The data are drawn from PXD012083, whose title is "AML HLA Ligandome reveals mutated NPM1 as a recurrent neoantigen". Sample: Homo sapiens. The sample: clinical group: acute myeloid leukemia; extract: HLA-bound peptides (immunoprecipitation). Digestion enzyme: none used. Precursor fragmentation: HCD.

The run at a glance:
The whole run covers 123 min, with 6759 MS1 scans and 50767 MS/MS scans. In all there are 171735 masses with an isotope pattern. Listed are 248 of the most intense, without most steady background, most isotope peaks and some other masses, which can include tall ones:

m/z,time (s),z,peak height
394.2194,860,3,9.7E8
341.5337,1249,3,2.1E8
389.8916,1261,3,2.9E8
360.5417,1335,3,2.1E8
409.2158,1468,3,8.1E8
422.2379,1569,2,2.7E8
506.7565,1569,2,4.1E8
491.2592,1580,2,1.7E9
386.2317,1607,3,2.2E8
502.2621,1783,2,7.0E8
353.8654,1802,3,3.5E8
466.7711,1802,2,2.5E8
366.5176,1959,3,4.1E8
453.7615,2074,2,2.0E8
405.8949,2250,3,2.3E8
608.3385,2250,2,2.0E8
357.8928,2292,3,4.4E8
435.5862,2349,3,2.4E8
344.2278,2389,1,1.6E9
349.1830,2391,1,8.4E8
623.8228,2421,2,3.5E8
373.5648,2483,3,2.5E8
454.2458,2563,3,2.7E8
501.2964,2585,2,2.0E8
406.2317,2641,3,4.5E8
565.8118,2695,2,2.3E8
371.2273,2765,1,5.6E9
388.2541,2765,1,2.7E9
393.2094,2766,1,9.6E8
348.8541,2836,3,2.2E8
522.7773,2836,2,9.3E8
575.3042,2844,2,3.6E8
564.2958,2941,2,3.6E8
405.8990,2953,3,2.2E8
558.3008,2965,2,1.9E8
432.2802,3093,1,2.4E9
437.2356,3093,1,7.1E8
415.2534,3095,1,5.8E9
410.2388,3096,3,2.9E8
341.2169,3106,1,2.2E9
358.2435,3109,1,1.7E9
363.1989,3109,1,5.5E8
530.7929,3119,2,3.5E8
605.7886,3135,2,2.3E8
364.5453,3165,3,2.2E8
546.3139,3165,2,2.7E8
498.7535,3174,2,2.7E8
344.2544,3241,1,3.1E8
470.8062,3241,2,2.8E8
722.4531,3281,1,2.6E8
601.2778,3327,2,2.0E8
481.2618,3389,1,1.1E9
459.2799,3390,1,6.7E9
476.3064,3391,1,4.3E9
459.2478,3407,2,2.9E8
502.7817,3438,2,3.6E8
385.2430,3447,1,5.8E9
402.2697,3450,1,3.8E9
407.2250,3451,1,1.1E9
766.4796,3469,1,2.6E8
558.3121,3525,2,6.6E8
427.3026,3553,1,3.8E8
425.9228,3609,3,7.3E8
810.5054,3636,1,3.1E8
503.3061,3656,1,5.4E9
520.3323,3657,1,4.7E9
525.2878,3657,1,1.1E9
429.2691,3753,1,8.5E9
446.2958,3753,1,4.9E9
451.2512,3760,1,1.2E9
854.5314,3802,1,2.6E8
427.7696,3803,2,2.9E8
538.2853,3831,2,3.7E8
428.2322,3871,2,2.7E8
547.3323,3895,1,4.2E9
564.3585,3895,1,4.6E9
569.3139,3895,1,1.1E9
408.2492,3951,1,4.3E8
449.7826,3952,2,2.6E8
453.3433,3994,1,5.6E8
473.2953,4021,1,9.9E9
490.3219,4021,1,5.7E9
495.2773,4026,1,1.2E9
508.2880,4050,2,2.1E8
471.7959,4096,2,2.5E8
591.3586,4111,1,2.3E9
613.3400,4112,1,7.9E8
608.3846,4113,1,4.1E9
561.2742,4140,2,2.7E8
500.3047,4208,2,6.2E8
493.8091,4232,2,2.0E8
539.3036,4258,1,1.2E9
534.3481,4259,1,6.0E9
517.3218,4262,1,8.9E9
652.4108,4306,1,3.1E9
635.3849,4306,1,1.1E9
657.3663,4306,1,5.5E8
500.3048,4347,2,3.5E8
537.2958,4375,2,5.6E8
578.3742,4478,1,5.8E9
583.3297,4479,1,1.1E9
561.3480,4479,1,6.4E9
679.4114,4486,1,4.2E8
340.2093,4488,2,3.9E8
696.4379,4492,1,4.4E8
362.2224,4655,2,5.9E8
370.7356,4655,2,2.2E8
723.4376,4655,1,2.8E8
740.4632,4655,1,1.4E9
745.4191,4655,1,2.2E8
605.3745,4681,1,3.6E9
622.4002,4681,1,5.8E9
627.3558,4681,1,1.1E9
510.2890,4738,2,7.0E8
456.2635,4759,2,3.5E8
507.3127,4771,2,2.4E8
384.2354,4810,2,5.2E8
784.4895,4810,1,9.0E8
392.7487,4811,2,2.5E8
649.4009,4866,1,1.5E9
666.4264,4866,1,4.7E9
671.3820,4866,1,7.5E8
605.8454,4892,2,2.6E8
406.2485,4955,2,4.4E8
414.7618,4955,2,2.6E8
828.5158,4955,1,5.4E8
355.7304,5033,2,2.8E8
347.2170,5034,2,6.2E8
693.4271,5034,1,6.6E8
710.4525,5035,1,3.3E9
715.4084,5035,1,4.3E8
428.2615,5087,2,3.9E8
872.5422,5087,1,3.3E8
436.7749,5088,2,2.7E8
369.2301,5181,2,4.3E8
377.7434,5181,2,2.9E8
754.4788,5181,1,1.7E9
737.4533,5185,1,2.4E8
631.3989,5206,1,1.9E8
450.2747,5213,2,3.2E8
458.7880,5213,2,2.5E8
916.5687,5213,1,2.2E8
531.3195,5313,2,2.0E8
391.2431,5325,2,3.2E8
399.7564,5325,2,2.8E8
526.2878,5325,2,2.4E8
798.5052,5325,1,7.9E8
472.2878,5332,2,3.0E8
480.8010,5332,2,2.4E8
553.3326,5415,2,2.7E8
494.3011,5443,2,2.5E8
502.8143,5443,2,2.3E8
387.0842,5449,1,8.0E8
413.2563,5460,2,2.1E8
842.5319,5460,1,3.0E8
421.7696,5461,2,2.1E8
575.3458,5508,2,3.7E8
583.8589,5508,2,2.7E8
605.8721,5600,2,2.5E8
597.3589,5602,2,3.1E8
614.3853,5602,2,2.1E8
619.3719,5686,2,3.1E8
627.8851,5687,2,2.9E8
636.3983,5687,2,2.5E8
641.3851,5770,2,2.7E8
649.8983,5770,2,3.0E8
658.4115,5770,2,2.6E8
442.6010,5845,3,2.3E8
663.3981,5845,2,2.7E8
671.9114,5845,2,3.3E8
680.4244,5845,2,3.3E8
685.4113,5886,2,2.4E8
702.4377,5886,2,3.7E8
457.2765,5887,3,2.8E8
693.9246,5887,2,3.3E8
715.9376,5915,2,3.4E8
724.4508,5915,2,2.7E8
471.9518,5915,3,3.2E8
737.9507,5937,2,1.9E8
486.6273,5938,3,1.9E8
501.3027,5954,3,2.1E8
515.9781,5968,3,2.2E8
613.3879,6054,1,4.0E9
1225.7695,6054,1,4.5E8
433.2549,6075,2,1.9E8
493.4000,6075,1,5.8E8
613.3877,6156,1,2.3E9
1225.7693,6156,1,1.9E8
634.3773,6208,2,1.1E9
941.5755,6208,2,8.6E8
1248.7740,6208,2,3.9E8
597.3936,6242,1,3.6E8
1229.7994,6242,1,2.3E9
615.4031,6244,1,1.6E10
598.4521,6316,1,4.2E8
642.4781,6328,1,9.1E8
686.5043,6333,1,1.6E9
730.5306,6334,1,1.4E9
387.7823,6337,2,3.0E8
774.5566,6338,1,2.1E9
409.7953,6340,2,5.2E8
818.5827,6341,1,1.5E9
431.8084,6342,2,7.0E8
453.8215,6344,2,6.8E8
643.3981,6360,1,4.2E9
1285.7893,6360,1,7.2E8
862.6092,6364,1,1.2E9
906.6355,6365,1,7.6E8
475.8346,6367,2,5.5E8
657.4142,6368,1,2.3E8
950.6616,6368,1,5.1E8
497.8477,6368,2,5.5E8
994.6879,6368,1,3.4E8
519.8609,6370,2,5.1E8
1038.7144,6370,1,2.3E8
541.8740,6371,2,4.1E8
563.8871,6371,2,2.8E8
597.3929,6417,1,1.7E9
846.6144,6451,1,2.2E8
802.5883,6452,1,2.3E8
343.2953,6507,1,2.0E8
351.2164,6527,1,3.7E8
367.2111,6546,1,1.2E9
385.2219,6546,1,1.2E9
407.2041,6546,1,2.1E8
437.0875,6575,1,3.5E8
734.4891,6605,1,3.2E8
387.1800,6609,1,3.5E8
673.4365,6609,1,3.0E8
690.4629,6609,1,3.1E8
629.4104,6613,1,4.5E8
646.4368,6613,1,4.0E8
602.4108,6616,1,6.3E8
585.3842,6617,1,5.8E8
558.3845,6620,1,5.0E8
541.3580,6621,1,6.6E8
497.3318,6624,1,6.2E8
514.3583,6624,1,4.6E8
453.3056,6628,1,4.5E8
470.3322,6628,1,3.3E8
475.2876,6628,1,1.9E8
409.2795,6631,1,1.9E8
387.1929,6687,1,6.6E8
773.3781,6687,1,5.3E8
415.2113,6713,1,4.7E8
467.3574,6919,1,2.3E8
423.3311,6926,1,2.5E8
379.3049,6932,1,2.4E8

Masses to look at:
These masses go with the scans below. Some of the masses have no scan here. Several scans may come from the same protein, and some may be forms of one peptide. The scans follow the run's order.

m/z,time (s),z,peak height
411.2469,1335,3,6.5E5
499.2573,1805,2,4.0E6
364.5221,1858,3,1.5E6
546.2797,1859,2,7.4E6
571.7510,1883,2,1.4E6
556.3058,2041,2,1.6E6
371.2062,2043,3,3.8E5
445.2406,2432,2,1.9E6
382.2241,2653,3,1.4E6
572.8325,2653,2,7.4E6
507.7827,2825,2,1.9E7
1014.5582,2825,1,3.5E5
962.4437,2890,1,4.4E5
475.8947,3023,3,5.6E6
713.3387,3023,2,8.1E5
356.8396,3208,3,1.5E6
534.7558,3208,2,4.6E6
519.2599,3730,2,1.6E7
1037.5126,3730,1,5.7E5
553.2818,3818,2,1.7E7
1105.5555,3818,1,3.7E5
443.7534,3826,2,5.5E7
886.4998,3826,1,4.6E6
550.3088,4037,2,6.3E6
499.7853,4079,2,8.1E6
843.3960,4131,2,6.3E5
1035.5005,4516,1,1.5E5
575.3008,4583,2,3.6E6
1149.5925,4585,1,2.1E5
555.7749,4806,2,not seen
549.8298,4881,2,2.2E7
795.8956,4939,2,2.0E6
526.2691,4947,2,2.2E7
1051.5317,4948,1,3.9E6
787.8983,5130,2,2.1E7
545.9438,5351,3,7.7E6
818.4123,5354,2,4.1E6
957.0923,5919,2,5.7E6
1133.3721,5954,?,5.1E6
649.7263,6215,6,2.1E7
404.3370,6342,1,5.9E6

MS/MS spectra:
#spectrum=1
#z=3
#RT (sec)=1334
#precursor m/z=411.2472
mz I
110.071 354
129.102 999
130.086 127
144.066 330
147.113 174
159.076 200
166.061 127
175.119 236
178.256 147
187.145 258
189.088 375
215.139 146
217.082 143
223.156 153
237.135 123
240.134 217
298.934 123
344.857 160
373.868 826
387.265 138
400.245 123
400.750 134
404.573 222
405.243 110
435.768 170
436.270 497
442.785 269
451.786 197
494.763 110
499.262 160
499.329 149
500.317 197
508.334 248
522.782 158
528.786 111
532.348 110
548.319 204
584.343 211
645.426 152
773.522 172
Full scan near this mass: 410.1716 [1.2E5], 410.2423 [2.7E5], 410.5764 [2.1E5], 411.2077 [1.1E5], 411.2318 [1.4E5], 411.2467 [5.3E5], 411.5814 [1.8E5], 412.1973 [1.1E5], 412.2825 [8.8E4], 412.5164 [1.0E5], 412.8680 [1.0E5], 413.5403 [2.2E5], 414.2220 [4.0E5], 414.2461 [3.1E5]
Sequences that fit:
1. DTIEKLKEKK	firm
From: Ras-related C3 botulinum toxin substrate 2 (RAC2, P15153) (or a close relative)
Peak labels: 129.102: y1-H2O | 189.088: a2 | 442.785: y7-H2O++ | 508.334: y8++ | 451.786: y7++ | 147.113: y1 | 773.522: y6 | 645.426: y5 | 499.329: y8-H2O++ | 217.082: b2 | 387.265: y6++ | 130.086: y1-NH3 | 405.243: parent-H2O+++ | 532.348: y4

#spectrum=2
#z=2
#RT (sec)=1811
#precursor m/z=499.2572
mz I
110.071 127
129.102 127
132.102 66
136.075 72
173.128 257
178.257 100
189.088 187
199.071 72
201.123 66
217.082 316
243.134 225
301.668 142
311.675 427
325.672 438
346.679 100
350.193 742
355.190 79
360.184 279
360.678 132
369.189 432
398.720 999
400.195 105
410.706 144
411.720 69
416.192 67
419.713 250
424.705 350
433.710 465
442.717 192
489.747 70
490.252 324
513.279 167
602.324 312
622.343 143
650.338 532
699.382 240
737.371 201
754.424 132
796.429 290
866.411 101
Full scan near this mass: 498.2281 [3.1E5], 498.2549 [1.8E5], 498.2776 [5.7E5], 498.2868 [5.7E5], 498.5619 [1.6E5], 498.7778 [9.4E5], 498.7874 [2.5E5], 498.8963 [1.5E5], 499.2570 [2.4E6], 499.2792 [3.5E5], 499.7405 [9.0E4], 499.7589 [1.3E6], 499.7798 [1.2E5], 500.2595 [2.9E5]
Sequences that fit:
1. NERLHSEL	firm
From: Sodium channel and clathrin linker 1 (SCLT1, Q96NL6)
Peak labels: 650.338: b5 | 433.710: b7++ | 325.672: b5++ | 369.189: b6++ | 424.705: b7-H2O++ | 490.252: parent-H2O++ | 217.082: SE internal | 360.184: b6-H2O++ | 243.134: y2-H2O | 737.371: b6 | 189.088: SE-CO internal | 513.279: b4 | 622.343: a5 | 754.424: y6 | 360.678: b6-NH3++ | 110.071: immonium H | 400.195: b3 | 866.411: b7 | 199.071: SE-H2O internal | 132.102: y1

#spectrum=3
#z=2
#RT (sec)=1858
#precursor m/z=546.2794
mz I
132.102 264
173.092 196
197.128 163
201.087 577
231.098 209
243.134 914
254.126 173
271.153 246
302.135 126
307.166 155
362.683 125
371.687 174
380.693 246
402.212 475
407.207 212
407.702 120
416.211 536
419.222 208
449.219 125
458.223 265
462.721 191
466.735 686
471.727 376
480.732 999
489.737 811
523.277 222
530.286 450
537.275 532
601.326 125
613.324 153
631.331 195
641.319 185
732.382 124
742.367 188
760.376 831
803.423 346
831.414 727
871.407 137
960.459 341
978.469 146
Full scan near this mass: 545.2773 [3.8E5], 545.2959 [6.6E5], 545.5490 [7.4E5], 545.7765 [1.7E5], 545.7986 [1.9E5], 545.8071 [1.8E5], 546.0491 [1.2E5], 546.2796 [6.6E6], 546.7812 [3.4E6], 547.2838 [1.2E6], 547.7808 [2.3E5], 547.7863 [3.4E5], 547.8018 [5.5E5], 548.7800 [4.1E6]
Sequences that fit:
1. NRMKTEAEL	firm
From: Nucleolar protein 14 (NOP14, P78316)
Peak labels: 480.732: b8++ | 243.134: y2-H2O | 760.376: b6 | 831.414: b7 | 201.087: EA internal | 416.211: b7++ | 537.275: parent-H2O++ | 530.286: b4 | 471.727: b8-H2O++ | 803.423: a7 | 960.459: b8 | 132.102: y1 | 380.693: b6++ | 271.153: b2 | 407.207: b7-H2O++ | 231.098: TE internal | 173.092: EA-CO internal | 631.331: b5 | 742.367: b6-H2O | 371.687: b6-H2O++ | 254.126: b2-NH3 | 307.166: b5-H2O++ | 613.324: b5-H2O | 302.135: TEA internal | 732.382: a6 | 407.702: b7-NH3++

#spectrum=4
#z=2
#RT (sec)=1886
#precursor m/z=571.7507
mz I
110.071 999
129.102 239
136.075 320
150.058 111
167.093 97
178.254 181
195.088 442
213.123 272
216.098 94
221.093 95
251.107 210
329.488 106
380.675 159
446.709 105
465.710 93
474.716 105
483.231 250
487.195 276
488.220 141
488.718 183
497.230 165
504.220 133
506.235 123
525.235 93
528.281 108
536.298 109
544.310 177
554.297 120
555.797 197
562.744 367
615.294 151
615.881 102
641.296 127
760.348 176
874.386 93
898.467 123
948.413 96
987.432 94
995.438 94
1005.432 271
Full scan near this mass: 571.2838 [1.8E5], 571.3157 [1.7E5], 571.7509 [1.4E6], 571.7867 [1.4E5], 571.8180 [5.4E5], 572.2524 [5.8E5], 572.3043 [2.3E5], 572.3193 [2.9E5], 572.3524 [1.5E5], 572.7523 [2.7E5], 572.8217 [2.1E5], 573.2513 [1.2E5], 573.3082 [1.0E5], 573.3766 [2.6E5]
Sequences that fit:
1. HGYEKYNTM	firm
From: Chromodomain-helicase-DNA-binding protein 8 (CHD8, Q9HCK8)
Peak labels: 110.071: immonium H | 195.088: b2 | 562.744: parent-H2O++ | 136.075: immonium Y | 487.195: b4 | 1005.432: y8 | 251.107: y2 | 488.718: b8-NH3++ | 760.348: b6-H2O | 497.230: b8++ | 380.675: b6-H2O++ | 615.294: b5 | 488.220: b8-H2O++ | 150.058: y1 | 474.716: y7++ | 446.709: b7++ | 167.093: a2 | 948.413: y7 | 221.093: GY internal | 987.432: y8-H2O | 216.098: NT internal | 465.710: y7-H2O++ | 874.386: b7-H2O

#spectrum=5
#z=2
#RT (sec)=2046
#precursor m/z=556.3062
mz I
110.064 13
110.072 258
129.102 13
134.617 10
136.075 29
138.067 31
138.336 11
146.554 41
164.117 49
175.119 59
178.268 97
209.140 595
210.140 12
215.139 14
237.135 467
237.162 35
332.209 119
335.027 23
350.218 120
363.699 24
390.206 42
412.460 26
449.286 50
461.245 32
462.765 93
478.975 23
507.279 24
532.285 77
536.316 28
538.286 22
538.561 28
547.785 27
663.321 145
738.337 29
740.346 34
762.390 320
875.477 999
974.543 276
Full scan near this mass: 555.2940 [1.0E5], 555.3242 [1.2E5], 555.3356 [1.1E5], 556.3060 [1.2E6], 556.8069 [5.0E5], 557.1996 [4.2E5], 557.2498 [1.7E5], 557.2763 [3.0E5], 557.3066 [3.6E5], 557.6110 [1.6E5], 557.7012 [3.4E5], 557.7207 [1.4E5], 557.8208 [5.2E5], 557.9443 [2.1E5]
Sequences that fit:
1. HVIVMAATNR	firm
From: Transitional endoplasmic reticulum ATPase (VCP, P55072)
Peak labels: 875.477: y8 | 209.140: a2 | 237.135: b2 | 762.390: y7 | 974.543: y9 | 110.072: immonium H | 663.321: y6 | 350.218: b3 | 332.209: b3-H2O | 532.285: y5 | 175.119: y1 | 449.286: b4 | 390.206: y3 | 461.245: y4 | 547.785: parent-NH3++

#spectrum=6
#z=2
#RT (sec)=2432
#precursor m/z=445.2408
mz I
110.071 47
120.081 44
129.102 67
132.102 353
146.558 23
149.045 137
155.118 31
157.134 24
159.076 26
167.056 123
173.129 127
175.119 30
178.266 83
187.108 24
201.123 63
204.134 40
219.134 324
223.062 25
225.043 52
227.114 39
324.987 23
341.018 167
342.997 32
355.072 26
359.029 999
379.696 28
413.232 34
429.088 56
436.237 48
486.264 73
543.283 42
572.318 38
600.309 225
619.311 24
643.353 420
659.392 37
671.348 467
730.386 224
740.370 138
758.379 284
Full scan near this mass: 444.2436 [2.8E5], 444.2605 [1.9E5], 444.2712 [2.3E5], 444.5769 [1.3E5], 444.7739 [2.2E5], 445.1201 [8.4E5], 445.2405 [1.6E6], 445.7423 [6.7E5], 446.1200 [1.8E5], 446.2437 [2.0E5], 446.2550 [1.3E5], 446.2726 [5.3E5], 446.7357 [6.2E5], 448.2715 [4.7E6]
Sequences that fit:
1. SRLEGGASL	firm
From: Phosphatidylinositol 3,4,5-trisphosphate-dependent Rac exchanger 1 protein (PREX1, Q8TCU6)
Peak labels: 671.348: b7 | 643.353: a7 | 132.102: y1 | 219.134: y2 | 758.379: b8 | 600.309: b6 | 730.386: a8 | 740.370: b8-H2O | 486.264: b4 | 201.123: y2-H2O | 436.237: parent-H2O++ | 543.283: b5 | 227.114: b2-NH3 | 572.318: a6 | 379.696: b8++ | 159.076: AS internal

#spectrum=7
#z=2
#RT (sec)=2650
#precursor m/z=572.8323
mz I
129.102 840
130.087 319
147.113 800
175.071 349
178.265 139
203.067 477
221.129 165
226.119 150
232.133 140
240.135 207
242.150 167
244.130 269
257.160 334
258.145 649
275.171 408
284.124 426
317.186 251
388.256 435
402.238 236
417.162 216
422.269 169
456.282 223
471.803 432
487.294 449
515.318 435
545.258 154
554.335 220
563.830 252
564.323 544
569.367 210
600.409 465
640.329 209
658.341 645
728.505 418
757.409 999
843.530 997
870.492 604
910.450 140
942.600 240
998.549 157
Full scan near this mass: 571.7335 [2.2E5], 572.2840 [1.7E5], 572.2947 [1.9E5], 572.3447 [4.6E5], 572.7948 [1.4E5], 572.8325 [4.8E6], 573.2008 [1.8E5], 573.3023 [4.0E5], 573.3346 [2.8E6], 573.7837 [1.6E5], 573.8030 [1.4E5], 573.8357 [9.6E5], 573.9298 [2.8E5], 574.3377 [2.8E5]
Sequences that fit:
1. DSVDKIVIQK	firm
From: Heterogeneous nuclear ribonucleoprotein A1 (HNRNPA1, P09651) (or a close relative)
Peak labels: 757.409: b7 | 843.530: y7 | 129.102: y1-H2O | 147.113: y1 | 258.145: y2-NH3 | 658.341: b6 | 870.492: b8 | 564.323: parent-NH3++ | 203.067: b2 | 600.409: y5 | 388.256: y3 | 515.318: y9++ | 471.803: y8++ | 284.124: b3-H2O | 728.505: y6 | 275.171: y2 | 175.071: a2 | 257.160: y2-H2O | 130.087: y1-NH3 | 244.130: DK internal | 563.830: parent-H2O++ | 942.600: y8 | 456.282: VDKI internal | 417.162: b4 | 640.329: b6-H2O | 422.269: y7++ | 242.150: IQ internal | 998.549: b9 | 545.258: b5

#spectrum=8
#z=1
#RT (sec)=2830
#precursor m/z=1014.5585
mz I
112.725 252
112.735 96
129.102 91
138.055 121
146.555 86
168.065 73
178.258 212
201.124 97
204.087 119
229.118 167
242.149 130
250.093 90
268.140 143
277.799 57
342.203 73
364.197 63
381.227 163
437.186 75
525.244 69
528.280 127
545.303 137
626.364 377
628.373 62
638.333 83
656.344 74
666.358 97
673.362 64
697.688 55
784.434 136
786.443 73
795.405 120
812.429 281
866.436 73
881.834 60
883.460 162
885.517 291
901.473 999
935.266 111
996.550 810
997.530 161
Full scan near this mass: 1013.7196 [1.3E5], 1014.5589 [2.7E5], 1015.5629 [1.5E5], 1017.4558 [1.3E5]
Sequences that fit:
1. EVLQRGEAL	firm
From: Vesicle-trafficking protein SEC22b (SEC22B, O75396)
Peak labels: 996.550: parent-H2O | 626.364: b5 | 885.517: y8 | 812.429: b7 | 229.118: b2 | 883.460: b8 | 997.530: parent-NH3 | 545.303: y5 | 784.434: a7 | 242.149: LQ internal | 528.280: y5-NH3 | 795.405: b7-NH3 | 666.358: b6-NH3 | 201.124: a2 | 656.344: y6-NH3 | 342.203: b3 | 866.436: b8-NH3 | 786.443: y7 | 673.362: y6

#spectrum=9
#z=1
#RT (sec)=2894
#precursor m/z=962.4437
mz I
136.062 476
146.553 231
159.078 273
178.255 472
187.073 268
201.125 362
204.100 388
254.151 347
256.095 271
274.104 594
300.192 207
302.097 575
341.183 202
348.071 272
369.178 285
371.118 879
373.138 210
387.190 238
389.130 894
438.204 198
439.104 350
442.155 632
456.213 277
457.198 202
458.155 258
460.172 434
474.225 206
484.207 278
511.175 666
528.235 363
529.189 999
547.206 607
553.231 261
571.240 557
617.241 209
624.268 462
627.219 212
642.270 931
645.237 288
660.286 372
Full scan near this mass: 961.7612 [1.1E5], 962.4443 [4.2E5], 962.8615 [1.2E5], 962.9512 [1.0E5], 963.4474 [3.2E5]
Sequences that fit:
1. SADDASLVNA	firm
From: Anillin (ANLN, Q9NQW6)
Peak labels: 529.189: b6-H2O | 642.270: b7-H2O | 389.130: b4 | 442.155: b5-H2O | 547.206: b6 | 274.104: b3 | 460.172: b5 | 204.100: y2 | 660.286: b7 | 159.078: b2 | 387.190: DASL internal | 373.138: ADDA internal | 300.192: SLV internal

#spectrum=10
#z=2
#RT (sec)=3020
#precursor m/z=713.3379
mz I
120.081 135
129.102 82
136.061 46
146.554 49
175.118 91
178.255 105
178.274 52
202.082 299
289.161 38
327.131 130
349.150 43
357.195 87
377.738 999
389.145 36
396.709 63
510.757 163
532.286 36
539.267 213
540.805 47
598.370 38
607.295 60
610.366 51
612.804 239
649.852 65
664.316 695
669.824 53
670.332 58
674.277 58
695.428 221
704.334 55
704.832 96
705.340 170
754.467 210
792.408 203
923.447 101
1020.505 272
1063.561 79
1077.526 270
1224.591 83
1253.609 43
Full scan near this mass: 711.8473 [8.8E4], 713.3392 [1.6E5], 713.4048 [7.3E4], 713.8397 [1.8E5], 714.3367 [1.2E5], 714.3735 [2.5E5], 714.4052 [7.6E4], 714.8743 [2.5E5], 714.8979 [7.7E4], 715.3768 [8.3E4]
Sequences that fit:
1. SNFGPMKGGNFGGR	firm
From: Heterogeneous nuclear ribonucleoprotein A1 (HNRNPA1, P09651) (or a close relative)
Peak labels: 664.316: y7 | 202.082: b2 | 1020.505: y10 | 1077.526: y11 | 612.804: y12++ | 539.267: y11++ | 792.408: y8 | 510.757: y10++ | 120.081: immonium F | 923.447: y9 | 704.832: parent-NH3++ | 175.118: y1 | 357.195: PMK internal | 1224.591: y12 | 396.709: y8++ | 607.295: y6 | 704.334: parent-H2O++ | 669.824: y13++ | 349.150: b3 | 289.161: y3 | 389.145: b4-NH3

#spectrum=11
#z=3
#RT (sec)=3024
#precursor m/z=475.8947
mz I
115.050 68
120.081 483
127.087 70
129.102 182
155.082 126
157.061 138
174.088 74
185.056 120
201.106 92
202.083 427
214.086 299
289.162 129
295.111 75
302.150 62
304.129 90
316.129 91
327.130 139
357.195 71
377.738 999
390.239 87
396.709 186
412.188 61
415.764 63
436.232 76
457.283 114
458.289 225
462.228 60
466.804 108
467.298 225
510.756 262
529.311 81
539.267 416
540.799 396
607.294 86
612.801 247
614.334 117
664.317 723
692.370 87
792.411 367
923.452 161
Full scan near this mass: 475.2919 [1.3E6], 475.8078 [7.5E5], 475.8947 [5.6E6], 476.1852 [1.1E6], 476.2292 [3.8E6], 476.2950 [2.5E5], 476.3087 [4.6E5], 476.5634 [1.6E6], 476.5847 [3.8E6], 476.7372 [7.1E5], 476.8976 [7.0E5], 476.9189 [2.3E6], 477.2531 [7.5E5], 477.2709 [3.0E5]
The same neutral mass as scan 10, at another charge and at about the same time. Recurring here: that scan's y6, y7, y8, y8++, y9, y10++, y11++ and y12++.
Sequences that fit:
1. SNFGPMKGGNFGGR	firm
From: Heterogeneous nuclear ribonucleoprotein A1 (HNRNPA1, P09651) (or a close relative)
Peak labels: 664.317: y7 | 120.081: immonium F | 202.083: b2 | 539.267: y11++ | 792.411: y8 | 510.756: y10++ | 612.801: y12++ | 396.709: y8++ | 923.452: y9 | 289.162: y3 | 155.082: GP internal | 185.056: b2-NH3 | 607.294: y6 | 436.232: y4 | 174.088: a2 | 357.195: PMK internal | 127.087: GP-CO internal | 115.050: GG internal | 302.150: FGP internal | 462.228: y9++

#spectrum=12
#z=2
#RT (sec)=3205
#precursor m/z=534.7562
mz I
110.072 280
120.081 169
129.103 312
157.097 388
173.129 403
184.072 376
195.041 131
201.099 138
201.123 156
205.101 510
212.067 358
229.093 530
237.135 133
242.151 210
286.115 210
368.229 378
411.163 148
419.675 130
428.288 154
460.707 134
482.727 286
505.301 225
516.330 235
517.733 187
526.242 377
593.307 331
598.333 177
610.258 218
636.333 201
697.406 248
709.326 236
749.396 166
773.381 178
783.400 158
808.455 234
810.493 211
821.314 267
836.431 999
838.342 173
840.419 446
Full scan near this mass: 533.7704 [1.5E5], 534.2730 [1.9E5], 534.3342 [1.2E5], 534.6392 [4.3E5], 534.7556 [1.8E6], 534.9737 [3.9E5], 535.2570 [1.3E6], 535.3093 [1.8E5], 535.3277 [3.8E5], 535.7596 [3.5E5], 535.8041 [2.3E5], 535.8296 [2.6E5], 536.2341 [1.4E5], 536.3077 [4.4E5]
Sequences that fit:
1. NNGFMHHVL	firm
From: Phosphatidylinositol 3,4,5-trisphosphate-dependent Rac exchanger 1 protein (PREX1, Q8TCU6)
Peak labels: 229.093: b2 | 840.419: y7 | 368.229: y3 | 526.242: parent-NH3++ | 212.067: b2-NH3 | 110.072: immonium H | 821.314: b7-NH3 | 286.115: b3 | 636.333: y5 | 838.342: b7 | 120.081: immonium F | 783.400: y6 | 411.163: b7-NH3++ | 201.099: a2 | 419.675: b7++

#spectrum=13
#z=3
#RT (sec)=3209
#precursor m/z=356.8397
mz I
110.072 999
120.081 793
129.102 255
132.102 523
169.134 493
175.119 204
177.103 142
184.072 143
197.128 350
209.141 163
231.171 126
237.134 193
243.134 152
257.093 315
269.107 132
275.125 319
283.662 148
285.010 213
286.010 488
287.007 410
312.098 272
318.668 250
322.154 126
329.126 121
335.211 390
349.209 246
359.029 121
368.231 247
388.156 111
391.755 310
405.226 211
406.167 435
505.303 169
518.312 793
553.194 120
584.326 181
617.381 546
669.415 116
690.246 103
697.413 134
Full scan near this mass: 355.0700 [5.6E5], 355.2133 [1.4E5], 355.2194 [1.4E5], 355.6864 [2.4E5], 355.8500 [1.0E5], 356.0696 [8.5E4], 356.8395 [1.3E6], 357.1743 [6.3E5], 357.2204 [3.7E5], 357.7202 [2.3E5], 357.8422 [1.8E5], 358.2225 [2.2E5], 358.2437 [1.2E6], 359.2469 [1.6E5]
Sequences that fit:
1. NNGFMHHVL	good
From: Phosphatidylinositol 3,4,5-trisphosphate-dependent Rac exchanger 1 protein (PREX1, Q8TCU6)
Peak labels: 110.072: immonium H | 120.081: immonium F | 132.102: y1 | 406.167: MHH internal | 318.668: y5++ | 368.231: y3 | 231.171: y2

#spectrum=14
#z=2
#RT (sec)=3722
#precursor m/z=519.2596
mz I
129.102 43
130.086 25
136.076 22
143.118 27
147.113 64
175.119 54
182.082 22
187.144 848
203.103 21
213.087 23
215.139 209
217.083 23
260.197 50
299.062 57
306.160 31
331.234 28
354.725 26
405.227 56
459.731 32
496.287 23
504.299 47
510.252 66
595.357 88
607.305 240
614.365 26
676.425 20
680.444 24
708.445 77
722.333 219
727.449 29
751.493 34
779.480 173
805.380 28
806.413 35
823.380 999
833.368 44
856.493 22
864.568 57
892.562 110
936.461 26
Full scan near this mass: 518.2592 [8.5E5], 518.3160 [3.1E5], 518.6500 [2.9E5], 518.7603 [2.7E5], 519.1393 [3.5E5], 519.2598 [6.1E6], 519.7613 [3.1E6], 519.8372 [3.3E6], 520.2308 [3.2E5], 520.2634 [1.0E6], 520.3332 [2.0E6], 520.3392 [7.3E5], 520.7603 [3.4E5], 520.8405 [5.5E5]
Sequences that fit:
1. TLTDCVVMR	firm
From: Heterogeneous nuclear ribonucleoprotein A1 (HNRNPA1, P09651) (or a close relative)
Peak labels: 823.380: y7 | 187.144: a2 | 607.305: y5 | 722.333: y6 | 215.139: b2 | 510.252: parent-H2O++ | 405.227: y3 | 175.119: y1 | 504.299: y4 | 459.731: y8-H2O++ | 306.160: y2 | 936.461: y8 | 217.083: TD internal

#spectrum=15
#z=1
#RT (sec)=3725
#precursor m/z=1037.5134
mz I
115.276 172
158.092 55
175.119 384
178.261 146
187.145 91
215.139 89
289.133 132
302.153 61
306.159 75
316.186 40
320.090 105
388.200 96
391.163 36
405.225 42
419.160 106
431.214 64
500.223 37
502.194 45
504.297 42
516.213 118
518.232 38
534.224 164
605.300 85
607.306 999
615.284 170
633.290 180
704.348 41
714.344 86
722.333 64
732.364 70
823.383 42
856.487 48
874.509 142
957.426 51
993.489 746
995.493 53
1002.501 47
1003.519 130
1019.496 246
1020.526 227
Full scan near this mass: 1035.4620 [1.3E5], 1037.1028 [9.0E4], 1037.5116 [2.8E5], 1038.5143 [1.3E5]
Same neutral mass as scan 14, in a different charge state and at about the same time. Shared peaks include that scan's b2, y1, y2, y3, y4, y5, y6 and y7.
Sequences that fit:
1. TLTDCVVMR	firm
From: Heterogeneous nuclear ribonucleoprotein A1 (HNRNPA1, P09651) (or a close relative)
Peak labels: 607.306: y5 | 175.119: y1 | 1019.496: parent-H2O | 633.290: b6 | 615.284: b6-H2O | 534.224: b5 | 516.213: b5-H2O | 419.160: TDCV internal | 320.090: TDC internal | 187.145: a2 | 215.139: b2 | 714.344: b7-H2O | 605.300: a6 | 306.159: y2 | 732.364: b7 | 722.333: y6 | 431.214: b4 | 302.153: CVV internal | 823.383: y7 | 405.225: y3 | 504.297: y4 | 316.186: b3

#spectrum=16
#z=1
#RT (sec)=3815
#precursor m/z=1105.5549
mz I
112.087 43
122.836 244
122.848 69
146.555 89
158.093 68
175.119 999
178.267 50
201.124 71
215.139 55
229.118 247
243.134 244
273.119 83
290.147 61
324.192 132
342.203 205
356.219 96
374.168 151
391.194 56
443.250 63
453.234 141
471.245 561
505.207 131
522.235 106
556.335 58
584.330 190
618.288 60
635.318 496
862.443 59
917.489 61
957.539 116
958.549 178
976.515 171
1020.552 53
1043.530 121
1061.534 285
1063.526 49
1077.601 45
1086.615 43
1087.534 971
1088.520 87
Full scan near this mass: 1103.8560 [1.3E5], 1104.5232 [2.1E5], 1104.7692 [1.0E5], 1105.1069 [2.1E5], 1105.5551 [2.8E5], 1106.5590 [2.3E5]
Sequences that fit:
1. EVIEIMTDR	firm
From: Heterogeneous nuclear ribonucleoprotein A1 (HNRNPA1, P09651) (or a close relative)
Peak labels: 175.119: y1 | 471.245: b4 | 635.318: y5 | 229.118: b2 | 243.134: IE internal | 342.203: b3 | 584.330: b5 | 976.515: y8 | 453.234: b4-H2O | 505.207: y4-NH3 | 522.235: y4 | 356.219: IEI internal | 201.124: a2 | 443.250: a4 | 290.147: y2 | 618.288: y5-NH3 | 556.335: a5 | 391.194: y3 | 215.139: IE-CO internal | 112.087: immonium R-NH3

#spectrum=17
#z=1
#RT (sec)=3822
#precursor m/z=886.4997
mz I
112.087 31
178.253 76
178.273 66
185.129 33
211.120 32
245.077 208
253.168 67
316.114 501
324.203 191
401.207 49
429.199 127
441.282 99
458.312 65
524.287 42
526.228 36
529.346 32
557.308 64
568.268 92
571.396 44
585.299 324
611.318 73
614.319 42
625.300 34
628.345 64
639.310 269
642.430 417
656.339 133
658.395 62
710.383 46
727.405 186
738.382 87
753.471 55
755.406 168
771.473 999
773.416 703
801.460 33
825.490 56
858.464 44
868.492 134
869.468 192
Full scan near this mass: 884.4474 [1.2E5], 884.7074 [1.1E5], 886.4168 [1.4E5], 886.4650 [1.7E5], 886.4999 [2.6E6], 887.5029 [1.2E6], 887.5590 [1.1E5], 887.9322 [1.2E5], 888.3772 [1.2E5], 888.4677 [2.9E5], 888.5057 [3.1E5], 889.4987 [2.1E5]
Sequences that fit:
1. DEAIRAVL	firm
From: Ras-related C3 botulinum toxin substrate 2 (RAC2, P15153) (or a close relative)
Peak labels: 771.473: y7 | 316.114: b3 | 642.430: y6 | 585.299: b5 | 639.310: b6-NH3 | 245.077: b2 | 869.468: parent-NH3 | 755.406: b7 | 868.492: parent-H2O | 656.339: b6 | 429.199: b4 | 441.282: y4-NH3 | 568.268: b5-NH3 | 738.382: b7-NH3 | 458.312: y4 | 628.345: a6 | 557.308: a5 | 753.471: y7-H2O | 401.207: a4 | 571.396: y5 | 185.129: AI internal | 112.087: immonium R-NH3

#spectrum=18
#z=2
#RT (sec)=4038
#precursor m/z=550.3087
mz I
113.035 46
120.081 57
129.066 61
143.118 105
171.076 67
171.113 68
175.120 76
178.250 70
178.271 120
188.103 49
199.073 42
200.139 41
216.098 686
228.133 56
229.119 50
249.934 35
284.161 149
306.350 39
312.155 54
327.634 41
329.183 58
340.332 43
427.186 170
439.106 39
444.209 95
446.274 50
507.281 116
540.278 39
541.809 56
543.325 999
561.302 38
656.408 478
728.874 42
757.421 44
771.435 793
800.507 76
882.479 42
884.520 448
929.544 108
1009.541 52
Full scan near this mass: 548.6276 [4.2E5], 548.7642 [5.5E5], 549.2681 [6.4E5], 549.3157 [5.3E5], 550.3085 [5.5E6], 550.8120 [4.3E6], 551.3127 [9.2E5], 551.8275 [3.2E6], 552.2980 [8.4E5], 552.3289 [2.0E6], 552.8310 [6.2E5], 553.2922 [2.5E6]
Sequences that fit:
1. TNIDLPASLR	firm
From: Arginine/serine-rich protein 1 (RSRP1, Q9BUV0)
Peak labels: 543.325: y5 | 771.435: y7 | 216.098: b2 | 656.408: y6 | 884.520: y8 | 427.186: b4-NH3 | 444.209: b4 | 175.120: y1 | 329.183: b3 | 228.133: NI internal | 312.155: b3-NH3 | 229.119: ID internal | 446.274: y4 | 188.103: a2 | 199.073: b2-NH3 | 200.139: NI-CO internal

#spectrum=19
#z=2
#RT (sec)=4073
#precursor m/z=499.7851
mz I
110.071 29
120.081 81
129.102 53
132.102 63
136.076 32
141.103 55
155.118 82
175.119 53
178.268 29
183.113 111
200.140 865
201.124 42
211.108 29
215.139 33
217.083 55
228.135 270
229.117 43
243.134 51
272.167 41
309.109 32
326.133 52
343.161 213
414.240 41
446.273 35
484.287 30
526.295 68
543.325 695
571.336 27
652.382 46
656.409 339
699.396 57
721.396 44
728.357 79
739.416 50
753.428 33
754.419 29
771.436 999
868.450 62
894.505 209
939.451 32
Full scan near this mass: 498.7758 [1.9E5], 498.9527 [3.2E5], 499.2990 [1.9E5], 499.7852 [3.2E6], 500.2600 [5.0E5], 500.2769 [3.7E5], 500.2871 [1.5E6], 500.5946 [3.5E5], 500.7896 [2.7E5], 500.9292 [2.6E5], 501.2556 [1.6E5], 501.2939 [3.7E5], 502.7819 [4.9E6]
Against scan 18, this peptide measures about 101.05 Da lighter. Shared peaks include that scan's y1, y4, y5, y6 and y7. Shifted by that mass: scan 18's b3 to 228.135 (b2 here), b4 to 343.161 (b3 here).
Sequences that fit:
1. NIDLPASLR	firm
From: Arginine/serine-rich protein 1 (RSRP1, Q9BUV0)
Peak labels: 771.436: y7 | 200.140: a2 | 543.325: y5 | 656.409: y6 | 228.135: b2 | 343.161: b3 | 183.113: SL-H2O internal | 526.295: y5-NH3 | 175.119: y1 | 326.133: b3-NH3 | 229.117: ID internal | 201.124: SL internal | 272.167: y5++ | 446.273: y4 | 753.428: y7-H2O | 211.108: b2-NH3

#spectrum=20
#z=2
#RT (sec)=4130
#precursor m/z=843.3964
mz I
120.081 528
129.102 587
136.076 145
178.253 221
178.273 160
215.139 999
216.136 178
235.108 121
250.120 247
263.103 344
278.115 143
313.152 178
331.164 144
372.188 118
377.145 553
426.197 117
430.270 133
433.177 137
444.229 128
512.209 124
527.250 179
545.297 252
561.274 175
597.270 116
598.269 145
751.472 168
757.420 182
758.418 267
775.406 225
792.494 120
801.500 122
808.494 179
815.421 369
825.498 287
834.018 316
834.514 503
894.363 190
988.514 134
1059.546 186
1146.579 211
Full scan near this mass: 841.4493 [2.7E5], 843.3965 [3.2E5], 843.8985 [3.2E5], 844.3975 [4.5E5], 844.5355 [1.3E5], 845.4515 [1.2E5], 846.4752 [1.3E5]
Sequences that fit:
1. FDNYSANVMVDSKPV	firm
From: Ras-related C3 botulinum toxin substrate 2 (RAC2, P15153)
Peak labels: 215.139: y2 | 377.145: b3 | 120.081: immonium F | 263.103: b2 | 545.297: y5 | 250.120: NY-CO internal | 775.406: y7 | 1146.579: y11 | 894.363: b8-NH3 | 1059.546: y10 | 216.136: SK internal | 313.152: DSK-H2O internal | 136.076: immonium Y | 331.164: DSK internal | 278.115: NY internal | 433.177: MVDS internal | 988.514: y9 | 430.270: y4 | 444.229: NVMV internal | 235.108: a2 | 372.188: SANV internal

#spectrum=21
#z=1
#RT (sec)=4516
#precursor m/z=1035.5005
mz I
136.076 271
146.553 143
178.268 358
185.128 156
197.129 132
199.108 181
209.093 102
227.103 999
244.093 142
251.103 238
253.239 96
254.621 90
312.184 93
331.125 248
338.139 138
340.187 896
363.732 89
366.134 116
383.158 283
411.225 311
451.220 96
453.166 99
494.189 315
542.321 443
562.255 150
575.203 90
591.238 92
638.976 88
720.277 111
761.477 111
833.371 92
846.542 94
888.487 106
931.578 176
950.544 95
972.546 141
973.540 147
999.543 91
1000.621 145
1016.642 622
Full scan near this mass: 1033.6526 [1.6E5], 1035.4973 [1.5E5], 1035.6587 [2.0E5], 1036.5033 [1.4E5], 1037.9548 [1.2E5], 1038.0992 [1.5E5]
Sequences that fit:
1. YSDQPEIAL	firm
From: Tetratricopeptide repeat protein 8 (TTC8, Q8TAM2)
Peak labels: 340.187: PEI internal | 542.321: y5 | 494.189: b4 | 411.225: PEIA internal | 136.076: immonium Y | 331.125: SDQ internal | 251.103: b2 | 185.128: y2-H2O | 338.139: a3 | 366.134: b3 | 720.277: b6 | 591.238: b5 | 833.371: b7

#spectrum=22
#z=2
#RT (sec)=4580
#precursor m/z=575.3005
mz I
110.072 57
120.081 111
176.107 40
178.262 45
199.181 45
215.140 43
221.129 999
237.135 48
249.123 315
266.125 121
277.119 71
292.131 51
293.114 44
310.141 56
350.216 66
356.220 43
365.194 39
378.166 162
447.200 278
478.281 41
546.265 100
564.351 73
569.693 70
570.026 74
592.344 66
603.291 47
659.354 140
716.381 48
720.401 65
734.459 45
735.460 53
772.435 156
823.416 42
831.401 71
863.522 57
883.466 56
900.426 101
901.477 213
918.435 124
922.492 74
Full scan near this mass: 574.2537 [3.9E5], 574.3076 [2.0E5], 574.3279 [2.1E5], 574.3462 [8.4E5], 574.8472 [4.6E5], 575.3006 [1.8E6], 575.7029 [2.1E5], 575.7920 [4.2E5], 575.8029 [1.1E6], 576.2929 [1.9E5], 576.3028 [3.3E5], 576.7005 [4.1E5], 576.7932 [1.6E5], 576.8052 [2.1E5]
Sequences that fit:
1. TFEIIVHQY	firm
From: Interferon-induced GTP-binding protein Mx2 (MX2, P20592)
Peak labels: 221.129: a2 | 249.123: b2 | 447.200: y3 | 901.477: y7 | 378.166: b3 | 772.435: y6 | 659.354: y5 | 266.125: HQ internal | 120.081: immonium F | 546.265: y4 | 277.119: FE internal | 350.216: IVH internal | 110.072: immonium H | 310.141: y2 | 883.466: y7-H2O | 292.131: y2-H2O | 237.135: VH internal | 293.114: y2-NH3 | 356.220: EII internal | 478.281: IVHQ internal | 365.194: VHQ internal

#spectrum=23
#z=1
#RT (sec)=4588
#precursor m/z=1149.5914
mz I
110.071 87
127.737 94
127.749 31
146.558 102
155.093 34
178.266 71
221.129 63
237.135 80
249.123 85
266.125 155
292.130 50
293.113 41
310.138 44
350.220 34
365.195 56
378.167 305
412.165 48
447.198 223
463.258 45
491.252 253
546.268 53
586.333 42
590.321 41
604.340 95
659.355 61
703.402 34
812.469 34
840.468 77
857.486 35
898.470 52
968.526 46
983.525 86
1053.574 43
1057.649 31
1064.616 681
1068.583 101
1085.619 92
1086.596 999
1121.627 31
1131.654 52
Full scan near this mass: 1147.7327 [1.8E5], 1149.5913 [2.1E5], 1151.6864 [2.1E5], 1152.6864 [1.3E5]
The same neutral mass as scan 22, at another charge and at about the same time. The peaks in common include that scan's b2, b3, y2, y3, y4 and y5.
Sequences that fit:
1. TFEIIVHQY	firm
From: Interferon-induced GTP-binding protein Mx2 (MX2, P20592)
Peak labels: 378.167: b3 | 491.252: b4 | 447.198: y3 | 604.340: b5 | 110.071: immonium H | 249.123: b2 | 840.468: b7 | 221.129: a2 | 659.355: y5 | 365.195: VHQ internal | 546.268: y4 | 292.130: y2-H2O | 968.526: b8 | 463.258: a4 | 310.138: y2 | 586.333: b5-H2O | 350.220: IVH internal | 812.469: a7 | 703.402: b6

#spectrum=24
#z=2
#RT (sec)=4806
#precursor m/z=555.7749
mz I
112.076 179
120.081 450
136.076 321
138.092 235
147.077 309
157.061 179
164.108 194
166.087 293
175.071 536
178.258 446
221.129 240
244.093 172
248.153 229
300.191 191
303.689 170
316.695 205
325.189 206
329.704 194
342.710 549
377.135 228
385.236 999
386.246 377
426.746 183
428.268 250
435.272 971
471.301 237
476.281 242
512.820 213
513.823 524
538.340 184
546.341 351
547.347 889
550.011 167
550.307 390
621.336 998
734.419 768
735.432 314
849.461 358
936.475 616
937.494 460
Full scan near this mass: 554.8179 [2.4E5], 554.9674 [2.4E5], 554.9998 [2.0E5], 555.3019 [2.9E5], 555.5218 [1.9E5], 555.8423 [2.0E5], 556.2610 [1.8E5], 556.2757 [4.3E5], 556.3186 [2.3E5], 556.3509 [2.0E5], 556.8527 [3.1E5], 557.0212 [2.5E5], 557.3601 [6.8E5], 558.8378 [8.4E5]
Sequences that fit:
1. SSSDLADLRF	firm
From: Transforming growth factor beta activator LRRC33 (NRROS, Q86YC3)
Peak labels: 621.336: y5 | 435.272: y3 | 734.419: y6 | 936.475: y8 | 175.071: b2 | 120.081: immonium F | 550.307: y4 | 849.461: y7 | 147.077: a2 | 166.087: y1 | 377.135: b4 | 157.061: b2-H2O | 244.093: b3-H2O

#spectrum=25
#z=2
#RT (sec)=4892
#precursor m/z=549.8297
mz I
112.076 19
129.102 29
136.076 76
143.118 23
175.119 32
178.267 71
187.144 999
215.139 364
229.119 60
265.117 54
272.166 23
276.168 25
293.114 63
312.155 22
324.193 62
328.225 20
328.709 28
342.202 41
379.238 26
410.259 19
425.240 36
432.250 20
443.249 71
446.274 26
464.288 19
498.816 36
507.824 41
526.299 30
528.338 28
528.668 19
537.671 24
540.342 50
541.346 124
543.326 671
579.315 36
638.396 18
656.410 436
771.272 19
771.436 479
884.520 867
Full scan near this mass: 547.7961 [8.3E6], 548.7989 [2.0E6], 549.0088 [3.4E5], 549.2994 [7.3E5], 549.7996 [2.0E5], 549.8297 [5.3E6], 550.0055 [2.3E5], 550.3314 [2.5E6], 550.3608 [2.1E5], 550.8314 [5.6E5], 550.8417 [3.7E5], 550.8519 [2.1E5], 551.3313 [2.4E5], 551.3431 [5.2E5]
Sequences that fit:
1. TIIDLPGITR	tentative
2. TLIDLPGITR	tentative
The I/L forms fit the peaks equally well.
From: Interferon-induced GTP-binding protein Mx2 (MX2, P20592) (or a close relative)
Peak labels, assuming the first: 187.144: a2 | 884.520: y8 | 543.326: y5 | 771.436: y7 | 656.410: y6 | 215.139: b2 | 443.249: b4 | 229.119: ID internal | 342.202: IID internal | 425.240: b4-H2O | 175.119: y1 | 526.299: y5-NH3 | 328.709: y6++ | 446.274: y4 | 276.168: y2 | 272.166: y5++ | 328.225: b3 | 638.396: y6-H2O

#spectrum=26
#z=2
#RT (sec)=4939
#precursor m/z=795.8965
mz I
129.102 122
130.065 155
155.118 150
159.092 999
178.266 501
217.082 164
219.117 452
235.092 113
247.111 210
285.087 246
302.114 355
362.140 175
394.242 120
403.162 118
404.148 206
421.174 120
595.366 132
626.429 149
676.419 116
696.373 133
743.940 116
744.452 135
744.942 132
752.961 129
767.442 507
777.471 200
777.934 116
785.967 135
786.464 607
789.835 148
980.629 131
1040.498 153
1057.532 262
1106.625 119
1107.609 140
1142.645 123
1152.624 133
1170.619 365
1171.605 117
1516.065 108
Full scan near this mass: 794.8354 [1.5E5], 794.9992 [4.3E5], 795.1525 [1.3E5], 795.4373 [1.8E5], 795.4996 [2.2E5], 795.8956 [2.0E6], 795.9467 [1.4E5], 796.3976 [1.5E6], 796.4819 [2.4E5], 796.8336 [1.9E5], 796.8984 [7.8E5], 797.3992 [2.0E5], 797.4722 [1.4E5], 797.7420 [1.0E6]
Sequences that fit:
1. M[+15.9949]VDSKPVNLGLWDT	good
From: Ras-related C3 botulinum toxin substrate 2 (RAC2, P15153)
Peak labels: 159.092: immonium W | 219.117: a2 | 1170.619: b11 | 1057.532: b10 | 247.111: b2 | 362.140: b3 | 217.082: y2-H2O | 1040.498: b10-NH3 | 421.174: y3 | 1106.625: b11-CH4SO | 403.162: y3-H2O | 235.092: y2

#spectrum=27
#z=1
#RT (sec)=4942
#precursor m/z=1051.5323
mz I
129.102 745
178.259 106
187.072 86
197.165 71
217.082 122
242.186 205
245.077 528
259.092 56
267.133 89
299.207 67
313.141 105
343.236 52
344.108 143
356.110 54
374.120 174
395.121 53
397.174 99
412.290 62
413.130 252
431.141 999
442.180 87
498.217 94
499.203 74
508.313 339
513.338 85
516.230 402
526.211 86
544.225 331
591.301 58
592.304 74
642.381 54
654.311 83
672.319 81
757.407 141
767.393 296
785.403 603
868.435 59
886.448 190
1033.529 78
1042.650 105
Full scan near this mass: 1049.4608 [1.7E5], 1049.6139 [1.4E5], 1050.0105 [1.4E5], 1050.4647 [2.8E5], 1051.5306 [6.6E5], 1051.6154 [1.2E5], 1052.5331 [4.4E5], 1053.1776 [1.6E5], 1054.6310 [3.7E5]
Sequences that fit:
1. DEEGLKLTF	firm
From: Chromodomain-helicase-DNA-binding protein 8 (CHD8, Q9HCK8)
Peak labels: 431.141: b4 | 785.403: b7 | 245.077: b2 | 516.230: a5 | 508.313: y4 | 544.225: b5 | 767.393: b7-H2O | 413.130: b4-H2O | 242.186: LK internal | 886.448: b8 | 374.120: b3 | 757.407: a7 | 217.082: a2 | 267.133: y2 | 526.211: b5-H2O | 187.072: EG internal | 654.311: b6-H2O | 672.319: b6 | 1033.529: parent-H2O | 299.207: GLK internal | 412.290: GLKL internal | 868.435: b8-H2O | 259.092: EE internal | 343.236: KLT internal

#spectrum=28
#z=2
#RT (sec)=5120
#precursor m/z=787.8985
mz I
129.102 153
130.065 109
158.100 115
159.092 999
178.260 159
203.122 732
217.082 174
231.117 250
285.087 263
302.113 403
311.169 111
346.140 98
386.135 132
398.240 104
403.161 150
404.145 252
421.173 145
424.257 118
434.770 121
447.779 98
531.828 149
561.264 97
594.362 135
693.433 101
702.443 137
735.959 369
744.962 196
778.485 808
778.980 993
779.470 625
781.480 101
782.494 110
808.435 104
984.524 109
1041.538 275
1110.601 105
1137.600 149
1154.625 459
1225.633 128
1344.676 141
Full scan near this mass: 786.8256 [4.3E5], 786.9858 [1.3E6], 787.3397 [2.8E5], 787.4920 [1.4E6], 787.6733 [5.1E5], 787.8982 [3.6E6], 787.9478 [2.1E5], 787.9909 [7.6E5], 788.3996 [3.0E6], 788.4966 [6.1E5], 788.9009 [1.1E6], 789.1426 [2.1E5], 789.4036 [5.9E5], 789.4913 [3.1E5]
Against scan 26, the neutral mass is about 16.00 Da lighter. Recurring here: that scan's y3. Shifted by that mass: scan 26's b2 to 231.117, b3 to 346.140, b10 to 1041.538, b11 to 1154.625.
Sequences that fit:
1. MVDSKPVNLGLWDT	good
From: Ras-related C3 botulinum toxin substrate 2 (RAC2, P15153)
Peak labels: 159.092: immonium W | 203.122: a2 | 1154.625: b11 | 1041.538: b10 | 231.117: b2 | 217.082: y2-H2O | 403.161: y3-H2O | 1137.600: b11-NH3 | 421.173: y3 | 1344.676: y12 | 594.362: PVNLGL internal | 424.257: PVNL internal | 311.169: PVN internal | 984.524: b9 | 398.240: NLGL internal | 346.140: b3 | 561.264: b5

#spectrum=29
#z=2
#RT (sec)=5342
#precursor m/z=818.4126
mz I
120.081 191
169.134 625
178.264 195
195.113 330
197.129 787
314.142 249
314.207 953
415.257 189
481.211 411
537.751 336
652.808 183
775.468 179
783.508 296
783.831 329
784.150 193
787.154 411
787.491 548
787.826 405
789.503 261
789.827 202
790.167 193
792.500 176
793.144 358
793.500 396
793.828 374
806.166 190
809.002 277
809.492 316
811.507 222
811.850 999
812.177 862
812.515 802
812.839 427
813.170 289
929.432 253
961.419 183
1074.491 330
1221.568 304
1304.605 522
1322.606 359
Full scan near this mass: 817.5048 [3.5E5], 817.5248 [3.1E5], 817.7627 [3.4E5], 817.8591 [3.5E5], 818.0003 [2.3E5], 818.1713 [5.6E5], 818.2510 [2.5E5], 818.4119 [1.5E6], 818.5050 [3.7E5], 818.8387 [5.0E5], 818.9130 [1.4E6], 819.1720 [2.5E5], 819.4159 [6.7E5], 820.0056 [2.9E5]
Sequences that fit:
1. HTHPPDEFLFTPVV	good
From: Macrophage colony-stimulating factor 1 receptor (CSF1R, P07333)
Peak labels: 314.207: y3 | 1304.605: b11-H2O | 481.211: b8++ | 1322.606: b11 | 537.751: b9++ | 1074.491: b9 | 1221.568: b10 | 120.081: immonium F | 415.257: y4 | 652.808: b11-H2O++ | 961.419: b8

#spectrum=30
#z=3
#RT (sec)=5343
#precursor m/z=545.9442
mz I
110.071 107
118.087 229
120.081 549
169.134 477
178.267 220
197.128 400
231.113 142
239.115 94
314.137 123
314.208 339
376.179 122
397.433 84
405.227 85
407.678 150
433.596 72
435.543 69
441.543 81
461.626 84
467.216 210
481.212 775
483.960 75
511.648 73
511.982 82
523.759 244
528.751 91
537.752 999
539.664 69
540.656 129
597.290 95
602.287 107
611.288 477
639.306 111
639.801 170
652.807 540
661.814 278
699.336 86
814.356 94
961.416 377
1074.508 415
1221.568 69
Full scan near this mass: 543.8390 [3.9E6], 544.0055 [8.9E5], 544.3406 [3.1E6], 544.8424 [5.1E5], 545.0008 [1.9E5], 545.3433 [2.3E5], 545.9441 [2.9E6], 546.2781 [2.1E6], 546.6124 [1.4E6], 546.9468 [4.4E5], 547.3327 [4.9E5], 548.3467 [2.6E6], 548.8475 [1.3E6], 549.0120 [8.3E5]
The same neutral mass as scan 29, at another charge and at about the same time. Shared peaks include that scan's b8, b8++, b9, b9++, b10 and y3.
Sequences that fit:
1. HTHPPDEFLFTPVV	firm
From: Macrophage colony-stimulating factor 1 receptor (CSF1R, P07333)
Peak labels: 537.752: b9++ | 481.212: b8++ | 120.081: immonium F | 652.807: b11-H2O++ | 611.288: b10++ | 169.134: PV-CO internal | 1074.508: b9 | 197.128: PV internal | 961.416: b8 | 314.208: y3 | 661.814: b11++ | 118.087: y1 | 407.678: b7++ | 376.179: b3 | 110.071: immonium H | 602.287: b10-H2O++ | 814.356: b7 | 239.115: b2 | 528.751: b9-H2O++ | 699.336: PPDEFL internal | 1221.568: b10

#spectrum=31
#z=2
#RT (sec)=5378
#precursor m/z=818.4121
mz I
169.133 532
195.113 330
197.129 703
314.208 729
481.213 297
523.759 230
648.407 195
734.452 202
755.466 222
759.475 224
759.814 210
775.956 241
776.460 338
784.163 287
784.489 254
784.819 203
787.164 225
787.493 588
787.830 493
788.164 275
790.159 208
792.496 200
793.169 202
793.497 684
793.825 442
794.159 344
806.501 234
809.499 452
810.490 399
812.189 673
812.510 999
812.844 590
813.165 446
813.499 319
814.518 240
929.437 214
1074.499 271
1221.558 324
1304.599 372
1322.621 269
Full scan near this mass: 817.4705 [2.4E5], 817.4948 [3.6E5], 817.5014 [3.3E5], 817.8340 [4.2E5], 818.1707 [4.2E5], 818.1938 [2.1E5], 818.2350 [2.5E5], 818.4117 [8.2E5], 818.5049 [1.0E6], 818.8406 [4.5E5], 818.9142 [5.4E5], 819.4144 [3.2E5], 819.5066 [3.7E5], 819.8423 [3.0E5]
Same precursor as scan 29. Shared peaks include that scan's b8++, b9, b11 and y3.
Sequences that fit:
1. HTHPPDEFLFTPVV	good
From: Macrophage colony-stimulating factor 1 receptor (CSF1R, P07333)
Peak labels: 314.208: y3 | 1304.599: b11-H2O | 481.213: b8++ | 1074.499: b9 | 1322.621: b11

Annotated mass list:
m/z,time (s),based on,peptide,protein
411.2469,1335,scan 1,DTIEKLKEKK,RAC2 (or a close relative)
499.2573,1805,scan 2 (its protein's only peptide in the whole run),NERLHSEL,SCLT1 (rests on one peptide)
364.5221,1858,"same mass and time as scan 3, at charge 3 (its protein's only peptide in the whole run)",NRMKTEAEL,NOP14 (rests on one peptide)
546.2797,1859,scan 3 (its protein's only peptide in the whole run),NRMKTEAEL,NOP14 (rests on one peptide)
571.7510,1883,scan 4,HGYEKYNTM,CHD8
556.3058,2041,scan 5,HVIVMAATNR,VCP
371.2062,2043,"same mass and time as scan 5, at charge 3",HVIVMAATNR,VCP
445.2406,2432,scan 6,SRLEGGASL,PREX1
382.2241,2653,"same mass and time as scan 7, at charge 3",DSVDKIVIQK,HNRNPA1 (or a close relative)
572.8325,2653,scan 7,DSVDKIVIQK,HNRNPA1 (or a close relative)
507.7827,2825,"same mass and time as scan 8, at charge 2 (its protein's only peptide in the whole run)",EVLQRGEAL,SEC22B (rests on one peptide)
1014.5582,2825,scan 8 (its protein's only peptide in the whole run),EVLQRGEAL,SEC22B (rests on one peptide)
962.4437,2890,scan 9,SADDASLVNA,ANLN
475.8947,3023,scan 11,SNFGPMKGGNFGGR,HNRNPA1 (or a close relative)
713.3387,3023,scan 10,SNFGPMKGGNFGGR,HNRNPA1 (or a close relative)
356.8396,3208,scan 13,NNGFMHHVL,PREX1
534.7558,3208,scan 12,NNGFMHHVL,PREX1
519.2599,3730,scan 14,TLTDCVVMR,HNRNPA1 (or a close relative)
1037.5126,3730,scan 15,TLTDCVVMR,HNRNPA1 (or a close relative)
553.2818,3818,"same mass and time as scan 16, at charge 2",EVIEIMTDR,HNRNPA1 (or a close relative)
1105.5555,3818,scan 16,EVIEIMTDR,HNRNPA1 (or a close relative)
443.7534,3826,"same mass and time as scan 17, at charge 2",DEAIRAVL,RAC2 (or a close relative)
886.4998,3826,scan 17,DEAIRAVL,RAC2 (or a close relative)
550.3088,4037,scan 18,TNIDLPASLR,RSRP1
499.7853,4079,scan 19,NIDLPASLR,RSRP1
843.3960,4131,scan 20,FDNYSANVMVDSKPV,RAC2
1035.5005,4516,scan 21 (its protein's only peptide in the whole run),YSDQPEIAL,TTC8 (rests on one peptide)
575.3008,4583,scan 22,TFEIIVHQY,MX2
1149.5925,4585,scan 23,TFEIIVHQY,MX2
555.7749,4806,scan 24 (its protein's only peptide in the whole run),SSSDLADLRF,NRROS (rests on one peptide)
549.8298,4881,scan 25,TIIDLPGITR (I or L uncertain),MX2 (or a close relative)
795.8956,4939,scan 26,M[+15.9949]VDSKPVNLGLWDT,RAC2
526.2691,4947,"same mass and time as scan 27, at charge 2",DEEGLKLTF,CHD8
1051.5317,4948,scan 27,DEEGLKLTF,CHD8
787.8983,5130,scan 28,MVDSKPVNLGLWDT,RAC2
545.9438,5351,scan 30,HTHPPDEFLFTPVV,CSF1R
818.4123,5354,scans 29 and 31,HTHPPDEFLFTPVV,CSF1R
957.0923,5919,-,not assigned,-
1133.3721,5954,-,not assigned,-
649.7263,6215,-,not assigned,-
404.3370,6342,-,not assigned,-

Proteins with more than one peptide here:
- Scans 1, 17, 20, 26 and 28: 4 peptides of Ras-related C3 botulinum toxin substrate 2 (RAC2, P15153). These scans cover residues 37-58, 124-133 and 170-177 of its 192 residues. 2 of the peptides could also come from a close relative.
- Scans 4 and 27: 2 peptides of Chromodomain-helicase-DNA-binding protein 8 (CHD8, Q9HCK8). These scans cover residues 1640-1648 and 2257-2265 of its 2581 residues.
- Scans 6, 12 and 13: 2 peptides of Phosphatidylinositol 3,4,5-trisphosphate-dependent Rac exchanger 1 protein (PREX1, Q8TCU6). These scans cover residues 573-581 and 1453-1461 of its 1659 residues.
- Scans 7, 10, 11, 14, 15 and 16: 4 peptides of Heterogeneous nuclear ribonucleoprotein A1 (HNRNPA1, P09651). These scans cover residues 39-47, 132-140, 157-166 and 323-336 of its 372 residues. Each could also come from a close relative.
- Scans 18 and 19: 2 peptides of Arginine/serine-rich protein 1 (RSRP1, Q9BUV0). These scans cover residues 193-202 of its 290 residues.
- Scans 22, 23 and 25: 2 peptides of Interferon-induced GTP-binding protein Mx2 (MX2, P20592). These scans cover residues 222-231 and 500-508 of its 715 residues. 1 of the peptides could also come from a close relative.